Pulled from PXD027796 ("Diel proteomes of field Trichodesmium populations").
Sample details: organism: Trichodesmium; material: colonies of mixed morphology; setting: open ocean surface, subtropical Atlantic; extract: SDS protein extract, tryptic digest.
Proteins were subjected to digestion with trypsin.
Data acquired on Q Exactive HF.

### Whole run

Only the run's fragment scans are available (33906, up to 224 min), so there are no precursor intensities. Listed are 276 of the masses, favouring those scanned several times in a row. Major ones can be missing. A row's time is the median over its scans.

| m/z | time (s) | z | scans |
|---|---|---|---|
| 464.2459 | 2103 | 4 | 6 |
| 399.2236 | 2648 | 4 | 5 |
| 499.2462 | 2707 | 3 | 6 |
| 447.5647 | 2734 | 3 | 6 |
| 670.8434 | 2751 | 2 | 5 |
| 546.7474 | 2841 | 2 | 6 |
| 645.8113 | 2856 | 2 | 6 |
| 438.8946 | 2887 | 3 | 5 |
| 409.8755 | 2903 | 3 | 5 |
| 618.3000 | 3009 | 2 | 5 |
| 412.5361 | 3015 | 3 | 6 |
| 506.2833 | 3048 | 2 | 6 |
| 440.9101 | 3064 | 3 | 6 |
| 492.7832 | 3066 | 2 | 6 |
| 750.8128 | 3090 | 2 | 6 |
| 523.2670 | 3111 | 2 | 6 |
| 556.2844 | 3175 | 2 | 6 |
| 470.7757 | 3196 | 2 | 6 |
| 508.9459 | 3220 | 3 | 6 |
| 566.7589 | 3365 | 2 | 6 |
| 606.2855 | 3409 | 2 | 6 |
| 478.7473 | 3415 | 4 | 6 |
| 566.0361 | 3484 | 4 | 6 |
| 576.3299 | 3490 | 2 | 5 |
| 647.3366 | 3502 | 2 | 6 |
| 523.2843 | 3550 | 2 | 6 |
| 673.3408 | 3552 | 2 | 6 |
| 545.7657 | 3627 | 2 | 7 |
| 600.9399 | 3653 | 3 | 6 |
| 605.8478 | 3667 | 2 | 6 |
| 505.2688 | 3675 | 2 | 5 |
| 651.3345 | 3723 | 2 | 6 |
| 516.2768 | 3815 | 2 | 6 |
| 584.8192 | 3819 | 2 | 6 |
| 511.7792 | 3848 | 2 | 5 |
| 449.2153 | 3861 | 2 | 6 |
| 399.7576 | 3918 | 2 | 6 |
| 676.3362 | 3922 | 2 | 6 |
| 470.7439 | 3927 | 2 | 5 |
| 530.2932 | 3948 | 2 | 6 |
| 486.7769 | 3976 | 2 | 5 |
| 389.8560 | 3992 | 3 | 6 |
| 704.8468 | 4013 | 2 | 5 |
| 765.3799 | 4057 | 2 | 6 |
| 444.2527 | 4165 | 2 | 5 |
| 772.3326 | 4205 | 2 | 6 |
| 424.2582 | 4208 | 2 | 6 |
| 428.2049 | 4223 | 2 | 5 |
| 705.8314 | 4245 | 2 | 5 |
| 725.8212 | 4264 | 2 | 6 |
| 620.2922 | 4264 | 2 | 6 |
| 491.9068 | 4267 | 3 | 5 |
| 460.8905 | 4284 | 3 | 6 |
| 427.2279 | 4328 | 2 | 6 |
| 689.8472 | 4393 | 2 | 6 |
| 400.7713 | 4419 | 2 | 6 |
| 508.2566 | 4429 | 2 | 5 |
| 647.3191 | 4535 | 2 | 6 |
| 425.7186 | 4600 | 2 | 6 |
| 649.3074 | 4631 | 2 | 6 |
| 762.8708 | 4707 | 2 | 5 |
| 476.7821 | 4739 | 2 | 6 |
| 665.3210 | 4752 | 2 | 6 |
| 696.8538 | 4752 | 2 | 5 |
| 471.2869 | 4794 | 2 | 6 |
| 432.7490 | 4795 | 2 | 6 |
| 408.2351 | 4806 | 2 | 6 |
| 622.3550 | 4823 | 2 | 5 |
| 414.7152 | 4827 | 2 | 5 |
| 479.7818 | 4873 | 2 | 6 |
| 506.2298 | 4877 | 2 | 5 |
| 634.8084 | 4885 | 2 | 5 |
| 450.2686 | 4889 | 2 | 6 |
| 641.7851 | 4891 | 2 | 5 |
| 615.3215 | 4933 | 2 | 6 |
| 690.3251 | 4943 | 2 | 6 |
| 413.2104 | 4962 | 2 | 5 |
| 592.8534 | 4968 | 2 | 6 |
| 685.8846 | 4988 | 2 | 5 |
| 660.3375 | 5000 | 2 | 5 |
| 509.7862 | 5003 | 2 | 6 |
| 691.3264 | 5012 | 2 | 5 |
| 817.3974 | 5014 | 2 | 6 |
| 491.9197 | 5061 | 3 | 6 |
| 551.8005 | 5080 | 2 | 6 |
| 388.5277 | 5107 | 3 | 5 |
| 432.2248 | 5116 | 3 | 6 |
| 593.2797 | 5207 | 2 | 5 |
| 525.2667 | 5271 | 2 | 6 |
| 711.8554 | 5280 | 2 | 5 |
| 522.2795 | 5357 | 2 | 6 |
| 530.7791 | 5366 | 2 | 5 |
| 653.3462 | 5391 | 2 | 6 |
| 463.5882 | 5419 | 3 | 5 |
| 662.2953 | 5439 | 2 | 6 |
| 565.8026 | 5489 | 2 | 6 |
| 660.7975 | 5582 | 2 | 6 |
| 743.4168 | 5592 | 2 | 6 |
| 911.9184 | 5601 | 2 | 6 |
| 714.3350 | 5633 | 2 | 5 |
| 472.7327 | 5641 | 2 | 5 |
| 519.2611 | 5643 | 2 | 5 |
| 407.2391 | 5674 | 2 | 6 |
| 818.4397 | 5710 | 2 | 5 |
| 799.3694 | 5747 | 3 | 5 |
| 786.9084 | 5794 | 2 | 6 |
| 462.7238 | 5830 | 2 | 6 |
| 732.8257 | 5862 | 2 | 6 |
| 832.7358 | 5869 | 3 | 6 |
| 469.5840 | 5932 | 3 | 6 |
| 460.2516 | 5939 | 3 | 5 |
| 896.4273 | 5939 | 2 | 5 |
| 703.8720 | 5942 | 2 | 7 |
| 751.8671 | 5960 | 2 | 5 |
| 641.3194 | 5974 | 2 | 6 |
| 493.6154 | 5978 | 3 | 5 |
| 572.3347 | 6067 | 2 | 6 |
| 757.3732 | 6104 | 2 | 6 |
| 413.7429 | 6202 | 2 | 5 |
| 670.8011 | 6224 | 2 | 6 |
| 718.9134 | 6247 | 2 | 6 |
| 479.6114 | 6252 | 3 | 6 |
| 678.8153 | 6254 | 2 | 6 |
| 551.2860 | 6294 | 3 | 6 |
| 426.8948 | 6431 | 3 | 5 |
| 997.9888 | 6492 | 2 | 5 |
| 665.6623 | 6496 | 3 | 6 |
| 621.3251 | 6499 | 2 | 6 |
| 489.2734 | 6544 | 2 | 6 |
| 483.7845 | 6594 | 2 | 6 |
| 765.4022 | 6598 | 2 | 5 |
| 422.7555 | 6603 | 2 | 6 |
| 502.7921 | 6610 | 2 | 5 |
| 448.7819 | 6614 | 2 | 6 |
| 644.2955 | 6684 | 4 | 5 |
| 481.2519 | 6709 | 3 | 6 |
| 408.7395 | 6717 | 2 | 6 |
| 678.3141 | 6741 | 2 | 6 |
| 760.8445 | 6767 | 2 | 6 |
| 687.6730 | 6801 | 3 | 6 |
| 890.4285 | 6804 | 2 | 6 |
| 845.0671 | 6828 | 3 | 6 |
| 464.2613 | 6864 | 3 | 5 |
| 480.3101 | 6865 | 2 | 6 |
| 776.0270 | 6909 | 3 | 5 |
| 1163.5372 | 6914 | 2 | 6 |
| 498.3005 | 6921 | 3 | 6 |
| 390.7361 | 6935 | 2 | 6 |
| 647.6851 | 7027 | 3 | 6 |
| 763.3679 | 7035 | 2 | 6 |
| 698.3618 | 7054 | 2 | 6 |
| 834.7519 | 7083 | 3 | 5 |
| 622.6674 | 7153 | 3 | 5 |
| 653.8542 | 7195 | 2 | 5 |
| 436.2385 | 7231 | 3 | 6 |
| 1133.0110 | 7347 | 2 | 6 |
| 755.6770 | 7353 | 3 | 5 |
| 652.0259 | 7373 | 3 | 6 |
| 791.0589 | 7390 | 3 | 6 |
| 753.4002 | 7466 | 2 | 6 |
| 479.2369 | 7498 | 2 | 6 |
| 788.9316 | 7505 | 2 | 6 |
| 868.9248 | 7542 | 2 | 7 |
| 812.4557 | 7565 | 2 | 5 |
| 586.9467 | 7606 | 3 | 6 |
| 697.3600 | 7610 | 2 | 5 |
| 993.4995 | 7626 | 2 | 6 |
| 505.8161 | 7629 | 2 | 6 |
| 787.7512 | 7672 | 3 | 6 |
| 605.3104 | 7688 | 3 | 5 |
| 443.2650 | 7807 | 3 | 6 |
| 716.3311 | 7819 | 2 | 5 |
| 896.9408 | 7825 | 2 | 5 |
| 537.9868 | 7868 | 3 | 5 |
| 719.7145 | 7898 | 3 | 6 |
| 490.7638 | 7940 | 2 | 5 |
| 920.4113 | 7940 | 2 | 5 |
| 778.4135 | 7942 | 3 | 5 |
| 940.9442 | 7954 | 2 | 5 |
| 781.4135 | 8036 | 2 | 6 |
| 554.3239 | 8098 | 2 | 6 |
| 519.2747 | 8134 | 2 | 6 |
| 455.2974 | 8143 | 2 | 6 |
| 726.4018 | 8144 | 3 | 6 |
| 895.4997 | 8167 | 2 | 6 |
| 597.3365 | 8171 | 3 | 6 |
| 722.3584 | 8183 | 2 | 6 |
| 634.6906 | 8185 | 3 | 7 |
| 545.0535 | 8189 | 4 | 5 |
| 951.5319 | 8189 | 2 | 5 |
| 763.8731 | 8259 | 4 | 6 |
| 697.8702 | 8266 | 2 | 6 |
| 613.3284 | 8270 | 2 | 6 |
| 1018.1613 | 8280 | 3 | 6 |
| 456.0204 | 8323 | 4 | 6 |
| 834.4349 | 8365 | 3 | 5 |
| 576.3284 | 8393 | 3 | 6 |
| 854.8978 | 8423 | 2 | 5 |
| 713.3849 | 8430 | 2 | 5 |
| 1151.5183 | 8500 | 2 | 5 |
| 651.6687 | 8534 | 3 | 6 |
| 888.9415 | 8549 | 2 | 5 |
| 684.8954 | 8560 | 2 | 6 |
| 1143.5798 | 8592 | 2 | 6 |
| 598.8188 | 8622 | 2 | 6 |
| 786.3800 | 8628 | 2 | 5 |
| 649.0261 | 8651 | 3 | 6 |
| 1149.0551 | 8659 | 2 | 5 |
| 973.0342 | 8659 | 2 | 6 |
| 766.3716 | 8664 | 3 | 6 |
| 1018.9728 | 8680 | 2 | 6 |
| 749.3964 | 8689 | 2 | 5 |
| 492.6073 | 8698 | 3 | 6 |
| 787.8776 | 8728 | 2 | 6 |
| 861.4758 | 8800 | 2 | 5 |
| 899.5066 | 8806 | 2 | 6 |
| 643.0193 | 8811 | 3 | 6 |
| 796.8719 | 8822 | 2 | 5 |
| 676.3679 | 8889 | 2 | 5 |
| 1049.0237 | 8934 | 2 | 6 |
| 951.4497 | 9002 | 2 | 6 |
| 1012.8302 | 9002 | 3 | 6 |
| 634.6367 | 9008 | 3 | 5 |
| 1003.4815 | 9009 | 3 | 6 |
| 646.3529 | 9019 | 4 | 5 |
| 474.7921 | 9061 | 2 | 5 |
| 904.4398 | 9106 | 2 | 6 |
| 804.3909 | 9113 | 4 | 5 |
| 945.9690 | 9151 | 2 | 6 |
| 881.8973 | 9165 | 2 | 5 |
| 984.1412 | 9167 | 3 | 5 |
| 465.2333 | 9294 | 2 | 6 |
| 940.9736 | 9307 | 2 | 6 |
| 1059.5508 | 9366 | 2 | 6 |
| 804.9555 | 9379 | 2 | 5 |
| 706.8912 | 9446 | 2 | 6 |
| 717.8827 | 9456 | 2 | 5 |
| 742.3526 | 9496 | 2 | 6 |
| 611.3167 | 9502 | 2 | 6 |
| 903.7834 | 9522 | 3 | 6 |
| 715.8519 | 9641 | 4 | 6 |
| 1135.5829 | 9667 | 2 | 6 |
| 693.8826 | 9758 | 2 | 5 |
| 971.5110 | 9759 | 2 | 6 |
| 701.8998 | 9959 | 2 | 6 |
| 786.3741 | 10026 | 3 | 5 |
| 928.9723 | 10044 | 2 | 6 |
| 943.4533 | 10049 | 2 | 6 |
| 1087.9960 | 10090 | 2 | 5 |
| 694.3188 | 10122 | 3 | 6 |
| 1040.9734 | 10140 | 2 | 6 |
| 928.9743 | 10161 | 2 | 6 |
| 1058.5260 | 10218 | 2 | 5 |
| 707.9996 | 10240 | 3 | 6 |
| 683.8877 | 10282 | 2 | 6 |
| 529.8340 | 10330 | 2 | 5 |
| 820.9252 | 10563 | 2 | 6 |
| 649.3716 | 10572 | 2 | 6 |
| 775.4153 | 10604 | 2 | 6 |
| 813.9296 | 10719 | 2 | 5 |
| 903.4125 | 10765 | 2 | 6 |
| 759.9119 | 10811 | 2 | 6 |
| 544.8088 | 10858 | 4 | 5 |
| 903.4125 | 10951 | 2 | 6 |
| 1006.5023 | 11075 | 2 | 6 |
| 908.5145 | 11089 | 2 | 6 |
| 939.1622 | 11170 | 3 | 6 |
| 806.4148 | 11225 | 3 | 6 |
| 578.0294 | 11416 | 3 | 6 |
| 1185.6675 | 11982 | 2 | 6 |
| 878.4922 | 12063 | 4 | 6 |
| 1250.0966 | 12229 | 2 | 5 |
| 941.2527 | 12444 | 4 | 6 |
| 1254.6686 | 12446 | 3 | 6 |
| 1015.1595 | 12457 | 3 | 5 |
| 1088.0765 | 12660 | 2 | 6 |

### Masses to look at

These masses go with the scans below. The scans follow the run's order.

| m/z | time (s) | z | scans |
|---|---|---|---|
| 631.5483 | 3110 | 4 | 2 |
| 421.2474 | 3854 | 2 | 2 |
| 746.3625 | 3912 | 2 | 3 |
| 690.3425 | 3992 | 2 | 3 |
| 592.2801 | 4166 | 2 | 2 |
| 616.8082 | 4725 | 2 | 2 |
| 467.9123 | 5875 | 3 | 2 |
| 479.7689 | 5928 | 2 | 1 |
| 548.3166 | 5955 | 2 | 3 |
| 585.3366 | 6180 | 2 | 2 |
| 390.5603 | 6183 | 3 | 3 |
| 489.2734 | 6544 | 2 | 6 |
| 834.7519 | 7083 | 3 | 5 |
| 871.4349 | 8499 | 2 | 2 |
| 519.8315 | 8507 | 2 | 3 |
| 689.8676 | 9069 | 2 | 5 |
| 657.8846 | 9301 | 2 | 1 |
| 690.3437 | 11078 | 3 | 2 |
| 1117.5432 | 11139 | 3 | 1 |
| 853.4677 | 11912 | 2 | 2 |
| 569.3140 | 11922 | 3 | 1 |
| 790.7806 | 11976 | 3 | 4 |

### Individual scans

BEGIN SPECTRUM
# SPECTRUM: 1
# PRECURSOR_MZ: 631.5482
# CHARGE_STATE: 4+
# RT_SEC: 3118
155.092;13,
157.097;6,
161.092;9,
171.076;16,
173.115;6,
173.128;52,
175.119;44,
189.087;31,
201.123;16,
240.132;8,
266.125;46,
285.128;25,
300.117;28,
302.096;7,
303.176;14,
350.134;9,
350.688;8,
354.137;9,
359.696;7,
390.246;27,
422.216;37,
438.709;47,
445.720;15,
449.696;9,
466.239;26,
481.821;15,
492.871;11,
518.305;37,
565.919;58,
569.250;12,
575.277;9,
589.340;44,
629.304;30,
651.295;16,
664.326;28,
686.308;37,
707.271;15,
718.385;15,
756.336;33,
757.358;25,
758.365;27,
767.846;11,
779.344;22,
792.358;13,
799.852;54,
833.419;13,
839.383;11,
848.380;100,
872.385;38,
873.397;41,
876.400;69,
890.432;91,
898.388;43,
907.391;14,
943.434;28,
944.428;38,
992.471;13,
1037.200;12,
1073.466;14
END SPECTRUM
Assigned peaks: 175.119 = y1; 390.246 = y3; 518.305 = y4; 589.340 = y5; 718.385 = y6; 359.696 = y6^2; 240.132 = y6^3; 833.419 = y7; 890.432 = y8; 445.720 = y8^2; 266.125 = b2; 422.216 = b4; 569.250 = b5; 285.128 = b5^2; 686.308 = b13^2; 767.846 = b14^2; 350.688 = y6-18^2; 873.397 = y8-17; 651.295 = b6-17; 302.096 = internal GDE
Best match: HQGVM[Oxidation]VGMGQKDSYVGDEAQSKR
Confidence: highly likely, 90%

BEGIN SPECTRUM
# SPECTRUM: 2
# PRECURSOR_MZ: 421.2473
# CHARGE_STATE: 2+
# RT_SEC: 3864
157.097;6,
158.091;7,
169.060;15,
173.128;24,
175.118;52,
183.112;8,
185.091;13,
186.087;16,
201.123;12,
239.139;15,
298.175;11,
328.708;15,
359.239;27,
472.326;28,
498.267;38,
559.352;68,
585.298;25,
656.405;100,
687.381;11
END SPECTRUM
Assigned peaks: 175.118 = y1; 359.239 = y3; 472.326 = y4; 559.352 = y5; 656.405 = y6; 328.708 = y6^2; 186.087 = b2; 169.060 = b2-17; 158.091 = a2; 157.097 = internal PS-28; 173.128 = internal SL-28; 183.112 = internal SL-18; 185.091 = internal PS; 201.123 = internal SL; 298.175 = internal PSL
Best match: ANPSLLAR
Confidence: almost certain, 99%

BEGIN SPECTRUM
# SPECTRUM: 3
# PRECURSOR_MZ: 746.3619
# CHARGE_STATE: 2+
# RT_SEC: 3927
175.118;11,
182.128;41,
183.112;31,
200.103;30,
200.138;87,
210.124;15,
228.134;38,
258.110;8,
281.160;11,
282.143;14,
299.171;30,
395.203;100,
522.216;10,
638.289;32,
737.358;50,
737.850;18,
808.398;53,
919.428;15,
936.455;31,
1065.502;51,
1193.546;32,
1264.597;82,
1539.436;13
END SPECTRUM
Assigned peaks: 175.118 = y1; 395.203 = y3; 638.289 = y5; 808.398 = y7; 936.455 = y8; 1065.502 = y9; 1193.546 = y10; 1264.597 = y11; 228.134 = b2; 299.171 = b3; 919.428 = y8-17; 210.124 = b2-18; 281.160 = b3-18; 282.143 = b3-17; 200.138 = a2; 737.358 = parent-18^2; 737.850 = parent-17^2; 200.103 = internal AQ; 258.110 = internal QE
Best match: QVAQEQGLQN[Deamidated]GYR
Confidence: almost certain, 98%

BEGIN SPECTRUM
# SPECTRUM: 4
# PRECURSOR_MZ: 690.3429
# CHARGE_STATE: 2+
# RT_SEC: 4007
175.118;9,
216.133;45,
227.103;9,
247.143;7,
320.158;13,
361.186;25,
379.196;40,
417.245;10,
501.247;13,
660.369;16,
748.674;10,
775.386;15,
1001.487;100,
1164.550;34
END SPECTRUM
Assigned peaks: 175.118 = y1; 417.245 = y3; 660.369 = y6; 775.386 = y7; 1001.487 = y9; 501.247 = y9^2; 1164.550 = y10; 216.133 = b2; 379.196 = b3; 361.186 = b3-18; 227.103 = internal PE
Best match: SKYPEDAATLER
Confidence: almost certain, 99%

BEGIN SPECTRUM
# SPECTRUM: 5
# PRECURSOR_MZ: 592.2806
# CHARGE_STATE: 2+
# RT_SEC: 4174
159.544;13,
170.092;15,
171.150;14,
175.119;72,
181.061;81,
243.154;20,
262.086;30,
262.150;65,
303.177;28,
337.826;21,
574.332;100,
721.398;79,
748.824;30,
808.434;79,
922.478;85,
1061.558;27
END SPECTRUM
Assigned peaks: 175.119 = y1; 303.177 = y2; 574.332 = y5; 721.398 = y6; 808.434 = y7; 922.478 = y8; 262.086 = b2
Best match: NM[Oxidation]NSFSAIQR
Confidence: almost certain, 99%

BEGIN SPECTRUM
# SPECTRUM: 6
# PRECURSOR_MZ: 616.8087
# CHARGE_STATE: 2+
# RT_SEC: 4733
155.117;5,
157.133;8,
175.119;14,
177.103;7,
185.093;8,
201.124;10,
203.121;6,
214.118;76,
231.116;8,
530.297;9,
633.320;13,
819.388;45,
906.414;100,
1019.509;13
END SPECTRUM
Assigned peaks: 175.119 = y1; 819.388 = y7; 906.414 = y8; 1019.509 = y9; 214.118 = b2; 201.124 = internal LS
Best match: VNLSSLEEGD[Methyl]R
Confidence: less likely, 15%
Competing matches: VNLSSLEE[Methyl]GDR (less likely, 10%); VNLSSLE[Methyl]EGDR (less likely, 10%)
Too few site-determining ions to place the modification firmly.

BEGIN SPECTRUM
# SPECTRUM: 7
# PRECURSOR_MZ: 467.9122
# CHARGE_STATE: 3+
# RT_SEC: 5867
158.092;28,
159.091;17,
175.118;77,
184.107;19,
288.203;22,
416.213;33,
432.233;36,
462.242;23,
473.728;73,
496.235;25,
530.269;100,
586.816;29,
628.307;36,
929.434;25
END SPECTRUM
Assigned peaks: 175.118 = y1; 432.233 = y3; 416.213 = y6^2; 473.728 = y7^2; 530.269 = y8^2; 586.816 = y9^2; 158.092 = y1-17; 159.091 = imm(W)
Best match: QTILDRQDAWR
Confidence: highly likely, 85%

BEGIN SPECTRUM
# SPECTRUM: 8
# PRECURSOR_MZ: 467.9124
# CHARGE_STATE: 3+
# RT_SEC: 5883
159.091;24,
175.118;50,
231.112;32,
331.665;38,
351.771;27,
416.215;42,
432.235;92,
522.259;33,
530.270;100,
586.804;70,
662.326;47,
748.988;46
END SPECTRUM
Same precursor as scan 7 and at about the same time. The peaks in common include scan 7's y1, y3, y6^2, y8^2 and y9^2.
Assigned peaks: 175.118 = y1; 432.235 = y3; 416.215 = y6^2; 530.270 = y8^2; 586.804 = y9^2; 159.091 = imm(W)
Best match: QTILDRQDAWR
Confidence: highly likely, 85%

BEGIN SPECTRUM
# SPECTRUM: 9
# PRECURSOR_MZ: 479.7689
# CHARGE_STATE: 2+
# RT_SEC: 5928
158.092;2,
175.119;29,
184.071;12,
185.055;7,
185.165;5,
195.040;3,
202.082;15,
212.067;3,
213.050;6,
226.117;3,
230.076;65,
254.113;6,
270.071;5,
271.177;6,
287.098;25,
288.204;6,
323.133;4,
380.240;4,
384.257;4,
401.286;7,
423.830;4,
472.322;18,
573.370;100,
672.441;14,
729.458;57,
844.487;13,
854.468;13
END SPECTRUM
Assigned peaks: none
Best match: no peptide assigned

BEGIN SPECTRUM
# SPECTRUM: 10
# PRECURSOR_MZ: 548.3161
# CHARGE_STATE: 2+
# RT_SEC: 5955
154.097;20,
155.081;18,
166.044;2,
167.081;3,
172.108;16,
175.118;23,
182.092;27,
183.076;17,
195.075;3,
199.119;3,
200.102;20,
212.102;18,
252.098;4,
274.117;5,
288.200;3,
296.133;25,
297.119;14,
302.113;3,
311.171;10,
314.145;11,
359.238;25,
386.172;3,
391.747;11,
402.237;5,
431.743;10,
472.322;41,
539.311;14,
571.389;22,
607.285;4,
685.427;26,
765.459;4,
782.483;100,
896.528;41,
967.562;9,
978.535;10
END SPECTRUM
Assigned peaks: 175.118 = y1; 288.200 = y2; 359.238 = y3; 472.322 = y4; 571.389 = y5; 685.427 = y6; 782.483 = y7; 391.747 = y7^2; 896.528 = y8; 967.562 = y9; 200.102 = b2; 314.145 = b3; 765.459 = y7-17; 182.092 = b2-18; 183.076 = b2-17; 296.133 = b3-18; 297.119 = b3-17; 607.285 = b6-17; 172.108 = a2; 539.311 = parent-18^2; 212.102 = internal NP; 311.171 = internal PNV
Best match: QANPNVLALR
Confidence: almost certain, 99%

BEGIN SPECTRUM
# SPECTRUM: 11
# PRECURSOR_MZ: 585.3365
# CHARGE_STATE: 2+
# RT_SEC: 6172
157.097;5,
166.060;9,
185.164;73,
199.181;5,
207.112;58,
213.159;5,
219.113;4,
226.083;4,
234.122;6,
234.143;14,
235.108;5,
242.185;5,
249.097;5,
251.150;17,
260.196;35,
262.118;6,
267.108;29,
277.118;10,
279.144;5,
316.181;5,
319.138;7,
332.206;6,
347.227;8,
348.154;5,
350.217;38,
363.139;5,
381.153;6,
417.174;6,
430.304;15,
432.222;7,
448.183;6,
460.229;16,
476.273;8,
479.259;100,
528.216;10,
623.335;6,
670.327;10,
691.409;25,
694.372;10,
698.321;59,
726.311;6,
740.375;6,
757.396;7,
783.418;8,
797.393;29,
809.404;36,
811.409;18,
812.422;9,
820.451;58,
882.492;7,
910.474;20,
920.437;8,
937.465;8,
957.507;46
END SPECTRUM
Assigned peaks: none
Best match: none found

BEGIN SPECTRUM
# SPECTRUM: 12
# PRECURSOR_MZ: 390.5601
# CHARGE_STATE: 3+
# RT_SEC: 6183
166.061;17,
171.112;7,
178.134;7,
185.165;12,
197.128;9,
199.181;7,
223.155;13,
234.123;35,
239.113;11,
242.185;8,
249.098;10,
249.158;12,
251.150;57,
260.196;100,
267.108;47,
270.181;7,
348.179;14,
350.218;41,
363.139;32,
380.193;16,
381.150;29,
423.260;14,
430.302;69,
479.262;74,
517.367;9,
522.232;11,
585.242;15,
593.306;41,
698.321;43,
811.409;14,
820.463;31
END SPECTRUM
Assigned peaks: none
Best match: no reliable match

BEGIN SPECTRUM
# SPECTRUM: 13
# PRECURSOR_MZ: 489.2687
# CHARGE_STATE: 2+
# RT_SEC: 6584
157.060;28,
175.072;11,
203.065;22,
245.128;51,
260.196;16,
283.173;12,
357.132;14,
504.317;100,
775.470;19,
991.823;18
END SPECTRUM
Assigned peaks: 260.196 = y2; 504.317 = y4; 775.470 = y7; 203.065 = b2; 175.072 = a2; 245.128 = internal PF
Best match: SDATVPFIK
Confidence: highly likely, 90%

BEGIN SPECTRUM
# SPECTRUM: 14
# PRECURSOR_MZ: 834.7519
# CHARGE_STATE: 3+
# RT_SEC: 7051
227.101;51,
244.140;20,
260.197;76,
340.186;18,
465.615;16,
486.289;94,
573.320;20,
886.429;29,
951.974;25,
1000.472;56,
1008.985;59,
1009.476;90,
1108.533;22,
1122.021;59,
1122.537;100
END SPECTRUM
Assigned peaks: none
Best match: no peptide assigned

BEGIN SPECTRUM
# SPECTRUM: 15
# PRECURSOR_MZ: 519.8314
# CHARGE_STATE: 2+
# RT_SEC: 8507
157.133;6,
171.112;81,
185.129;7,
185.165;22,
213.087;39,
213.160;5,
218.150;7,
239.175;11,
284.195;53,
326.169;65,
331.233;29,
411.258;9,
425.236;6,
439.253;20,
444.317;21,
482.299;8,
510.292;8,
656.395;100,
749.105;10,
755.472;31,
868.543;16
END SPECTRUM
Assigned peaks: none
Best match: not identified

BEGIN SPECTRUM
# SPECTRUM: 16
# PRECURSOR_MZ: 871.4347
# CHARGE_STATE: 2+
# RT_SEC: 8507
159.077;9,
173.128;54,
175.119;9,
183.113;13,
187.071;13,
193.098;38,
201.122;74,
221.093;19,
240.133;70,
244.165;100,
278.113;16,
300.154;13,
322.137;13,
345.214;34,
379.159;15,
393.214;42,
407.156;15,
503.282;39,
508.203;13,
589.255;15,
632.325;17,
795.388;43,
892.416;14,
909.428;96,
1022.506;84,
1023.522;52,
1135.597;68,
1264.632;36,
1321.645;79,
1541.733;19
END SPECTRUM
Assigned peaks: none
Best match: not identified

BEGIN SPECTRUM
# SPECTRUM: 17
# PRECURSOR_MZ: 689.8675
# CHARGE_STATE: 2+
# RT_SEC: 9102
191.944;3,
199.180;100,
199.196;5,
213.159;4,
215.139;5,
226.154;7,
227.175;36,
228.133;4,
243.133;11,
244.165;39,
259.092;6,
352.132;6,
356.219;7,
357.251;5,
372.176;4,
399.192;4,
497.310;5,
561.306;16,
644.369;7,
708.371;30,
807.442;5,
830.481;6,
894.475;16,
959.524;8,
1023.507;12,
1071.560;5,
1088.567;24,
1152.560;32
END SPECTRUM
Assigned peaks: 244.165 = y2; 357.251 = y3; 894.475 = y8; 1023.507 = y9; 1152.560 = y10; 227.175 = b2; 356.219 = b3; 226.154 = y2-18; 199.180 = a2; 215.139 = internal IE-28; 243.133 = internal IE; 259.092 = internal EE; 372.176 = internal IEE
Best match: IIEEAVFGM[Dioxidation]LPK
Confidence: less likely, 35%

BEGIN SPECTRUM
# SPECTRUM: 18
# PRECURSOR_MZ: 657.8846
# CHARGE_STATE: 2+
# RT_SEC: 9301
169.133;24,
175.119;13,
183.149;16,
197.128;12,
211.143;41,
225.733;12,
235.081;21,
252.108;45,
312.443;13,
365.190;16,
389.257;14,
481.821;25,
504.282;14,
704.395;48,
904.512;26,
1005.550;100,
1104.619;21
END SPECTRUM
Assigned peaks: 175.119 = y1; 389.257 = y3; 504.282 = y4; 704.395 = y6; 904.512 = y8; 1005.550 = y9; 1104.619 = y10; 211.143 = b2; 183.149 = a2; 169.133 = internal PV-28; 197.128 = internal PV
Best match: LPVTSISLDLTR
Confidence: almost certain, 99%

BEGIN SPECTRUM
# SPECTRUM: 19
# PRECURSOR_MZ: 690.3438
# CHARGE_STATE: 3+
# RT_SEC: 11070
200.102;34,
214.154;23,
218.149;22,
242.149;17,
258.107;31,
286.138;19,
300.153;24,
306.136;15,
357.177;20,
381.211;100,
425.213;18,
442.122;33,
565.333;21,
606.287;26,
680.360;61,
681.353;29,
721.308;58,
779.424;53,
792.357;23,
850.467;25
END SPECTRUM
Assigned peaks: 218.149 = y2; 381.211 = y3; 565.333 = y5; 680.360 = y6; 779.424 = y7; 850.467 = y8; 242.149 = b2; 606.287 = b5; 721.308 = b6; 792.357 = b7; 425.213 = b4-18; 214.154 = a2; 200.102 = internal AQ; 258.107 = internal QE; 286.138 = internal DAV; 300.153 = internal EAV; 357.177 = internal DAVA
Best match: [Carbamidomethyl]-LASNYDAVAQEAVDAIYAK
Confidence: more likely than not, 75%

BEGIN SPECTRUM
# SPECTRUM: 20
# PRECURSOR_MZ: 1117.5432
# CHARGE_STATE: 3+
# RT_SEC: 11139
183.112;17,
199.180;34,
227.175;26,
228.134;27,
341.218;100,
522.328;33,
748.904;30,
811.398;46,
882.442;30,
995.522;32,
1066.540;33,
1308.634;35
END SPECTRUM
Assigned peaks: 522.328 = y4; 811.398 = y6; 882.442 = y7; 995.522 = y8; 227.175 = b2; 341.218 = b3; 199.180 = a2; 228.134 = internal IN
Best match: LINLAAAEGHPSAVM[Oxidation]DMSFANQALAC[Carbamidomethyl]EYLVK
Confidence: less likely, 35%
Competing matches: LINLAAAEGHPSAVMDM[Oxidation]SFANQALAC[Carbamidomethyl]EYLVK (less likely, 25%)
Too few site-determining ions to place the modification firmly.

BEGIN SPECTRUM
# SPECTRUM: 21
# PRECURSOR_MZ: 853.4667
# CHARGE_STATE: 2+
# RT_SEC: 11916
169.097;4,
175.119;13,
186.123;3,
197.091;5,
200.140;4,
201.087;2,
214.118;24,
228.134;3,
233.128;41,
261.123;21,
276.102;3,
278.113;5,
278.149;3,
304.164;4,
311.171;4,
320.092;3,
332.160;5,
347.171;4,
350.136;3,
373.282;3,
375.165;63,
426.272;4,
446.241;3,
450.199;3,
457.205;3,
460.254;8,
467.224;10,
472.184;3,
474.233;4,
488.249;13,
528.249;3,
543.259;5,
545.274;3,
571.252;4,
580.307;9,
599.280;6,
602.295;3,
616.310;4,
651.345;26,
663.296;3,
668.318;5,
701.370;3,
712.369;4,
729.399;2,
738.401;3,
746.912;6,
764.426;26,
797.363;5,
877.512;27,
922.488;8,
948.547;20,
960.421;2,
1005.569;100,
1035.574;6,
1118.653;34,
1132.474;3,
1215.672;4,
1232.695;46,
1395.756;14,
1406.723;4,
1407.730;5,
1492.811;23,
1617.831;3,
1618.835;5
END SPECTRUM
Assigned peaks: 175.119 = y1; 304.164 = y2; 467.224 = y3; 580.307 = y4; 651.345 = y5; 764.426 = y6; 877.512 = y7; 948.547 = y8; 1005.569 = y9; 1118.653 = y10; 1232.695 = y11; 1395.756 = y12; 1492.811 = y13; 746.912 = y13^2; 214.118 = b2; 311.171 = b3; 474.233 = b4; 450.199 = y3-17; 1215.672 = y11-17; 738.401 = y13-17^2; 197.091 = b2-17; 457.205 = b4-17; 571.252 = b5-17; 186.123 = a2; 446.241 = a4; 200.140 = internal NL-28; 228.134 = internal NL; 233.128 = internal PY-28; 261.123 = internal PY; 278.113 = internal YN; 375.165 = internal NPY; 488.249 = internal PYNL; 545.274 = internal PYNLG; 616.310 = internal PYNLGA
Best match: VNPYNLGALIALYER
Confidence: almost certain, 99%
Looks chimeric with: M[Oxidation]VHNGIEYGDM[Oxidation]QLIAEAYDILK [z=3] - 373.282 = y3; 668.318 = b6; 797.363 = b7; 922.488 = y8; 960.421 = b8; 1035.574 = y9; 1132.474 = b10

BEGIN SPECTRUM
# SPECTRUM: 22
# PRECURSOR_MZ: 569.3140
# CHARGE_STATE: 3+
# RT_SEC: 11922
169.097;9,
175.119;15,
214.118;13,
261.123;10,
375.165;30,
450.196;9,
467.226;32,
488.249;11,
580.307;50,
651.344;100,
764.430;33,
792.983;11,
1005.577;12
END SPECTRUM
The same neutral mass as scan 21, in a different charge state and at about the same time. Recurring here: that scan's b2, y1, y3, y4, y5, y6 and y9.
Assigned peaks: 175.119 = y1; 467.226 = y3; 580.307 = y4; 651.344 = y5; 764.430 = y6; 1005.577 = y9; 214.118 = b2; 450.196 = y3-17; 261.123 = internal PY; 375.165 = internal NPY; 488.249 = internal PYNL
Best match: VNPYNLGALIALYER
Confidence: almost certain, 99%

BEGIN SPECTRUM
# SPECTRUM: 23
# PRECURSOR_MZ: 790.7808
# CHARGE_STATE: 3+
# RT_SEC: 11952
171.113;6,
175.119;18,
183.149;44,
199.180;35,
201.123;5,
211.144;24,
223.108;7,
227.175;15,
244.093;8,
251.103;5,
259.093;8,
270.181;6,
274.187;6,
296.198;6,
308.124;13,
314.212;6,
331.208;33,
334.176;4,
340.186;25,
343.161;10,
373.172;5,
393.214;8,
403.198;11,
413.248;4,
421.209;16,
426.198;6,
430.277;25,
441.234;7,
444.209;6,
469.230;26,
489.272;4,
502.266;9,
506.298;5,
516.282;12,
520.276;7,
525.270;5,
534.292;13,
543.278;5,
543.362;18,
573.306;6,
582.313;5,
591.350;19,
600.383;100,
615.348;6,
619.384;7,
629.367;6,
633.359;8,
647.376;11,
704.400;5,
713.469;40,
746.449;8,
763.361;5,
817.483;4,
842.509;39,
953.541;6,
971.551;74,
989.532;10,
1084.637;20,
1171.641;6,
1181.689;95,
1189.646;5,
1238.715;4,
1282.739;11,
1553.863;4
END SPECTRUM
Assigned peaks: 175.119 = y1; 274.187 = y2; 331.208 = y3; 430.277 = y4; 543.362 = y5; 600.383 = y6; 713.469 = y7; 842.509 = y8; 971.551 = y9; 1084.637 = y10; 1181.689 = y11; 591.350 = y11^2; 1282.739 = y12; 1553.863 = y15; 534.292 = b5; 647.376 = b6; 746.449 = b7; 817.483 = b8; 989.532 = b10; 1189.646 = b12; 413.248 = y4-17; 953.541 = y9-18; 633.359 = y12-17^2; 296.198 = b3-18; 516.282 = b5-18; 629.367 = b6-18; 1171.641 = b12-18; 506.298 = a5; 619.384 = a6; 171.113 = internal GI; 183.149 = internal PI-28; 201.123 = internal VT; 211.144 = internal PI; 244.093 = internal AGD; 259.093 = internal EE; 270.181 = internal GIV; 334.176 = internal YGI; 340.186 = internal PIE; 343.161 = internal VAGD; 373.172 = internal GDVT; 421.209 = internal VTYG; 441.234 = internal TPIE; 469.230 = internal PIEE; 582.313 = internal PIEEI
Best match: LVTYGIVAGDVTPIEEIGLVGVR
Confidence: highly likely, 90%
Competing matches: LVTYGIVAGDVTPIEEIGVIGVR (less likely, 5%)
More than one peptide fits the precursor and some of the fragments.

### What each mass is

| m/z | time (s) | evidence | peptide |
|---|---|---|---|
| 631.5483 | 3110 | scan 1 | HQGVM[Oxidation]VGMGQKDSYVGDEAQSKR |
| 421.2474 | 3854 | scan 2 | ANPSLLAR |
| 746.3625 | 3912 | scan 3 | QVAQEQGLQN[Deamidated]GYR |
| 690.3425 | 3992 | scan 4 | SKYPEDAATLER |
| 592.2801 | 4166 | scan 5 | NM[Oxidation]NSFSAIQR |
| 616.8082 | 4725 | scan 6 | VNLSSLEEGD[Methyl]R (only a guess) |
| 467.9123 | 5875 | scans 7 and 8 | QTILDRQDAWR |
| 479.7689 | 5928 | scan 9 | unknown |
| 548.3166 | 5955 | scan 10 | QANPNVLALR |
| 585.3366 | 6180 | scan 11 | unknown |
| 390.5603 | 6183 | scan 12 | unknown |
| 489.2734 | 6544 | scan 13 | SDATVPFIK |
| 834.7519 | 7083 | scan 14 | unknown |
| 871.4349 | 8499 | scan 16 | unknown |
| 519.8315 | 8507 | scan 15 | unknown |
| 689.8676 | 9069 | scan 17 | IIEEAVFGM[Dioxidation]LPK (only a guess) |
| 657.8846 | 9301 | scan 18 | LPVTSISLDLTR |
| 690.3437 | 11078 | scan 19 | [Carbamidomethyl]-LASNYDAVAQEAVDAIYAK (uncertain) |
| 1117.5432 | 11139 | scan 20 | LINLAAAEGHPSAVM[Oxidation]DMSFANQALAC[Carbamidomethyl]EYLVK (only a guess) |
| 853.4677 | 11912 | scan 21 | VNPYNLGALIALYER |
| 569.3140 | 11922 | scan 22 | VNPYNLGALIALYER |
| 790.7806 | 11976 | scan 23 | LVTYGIVAGDVTPIEEIGLVGVR |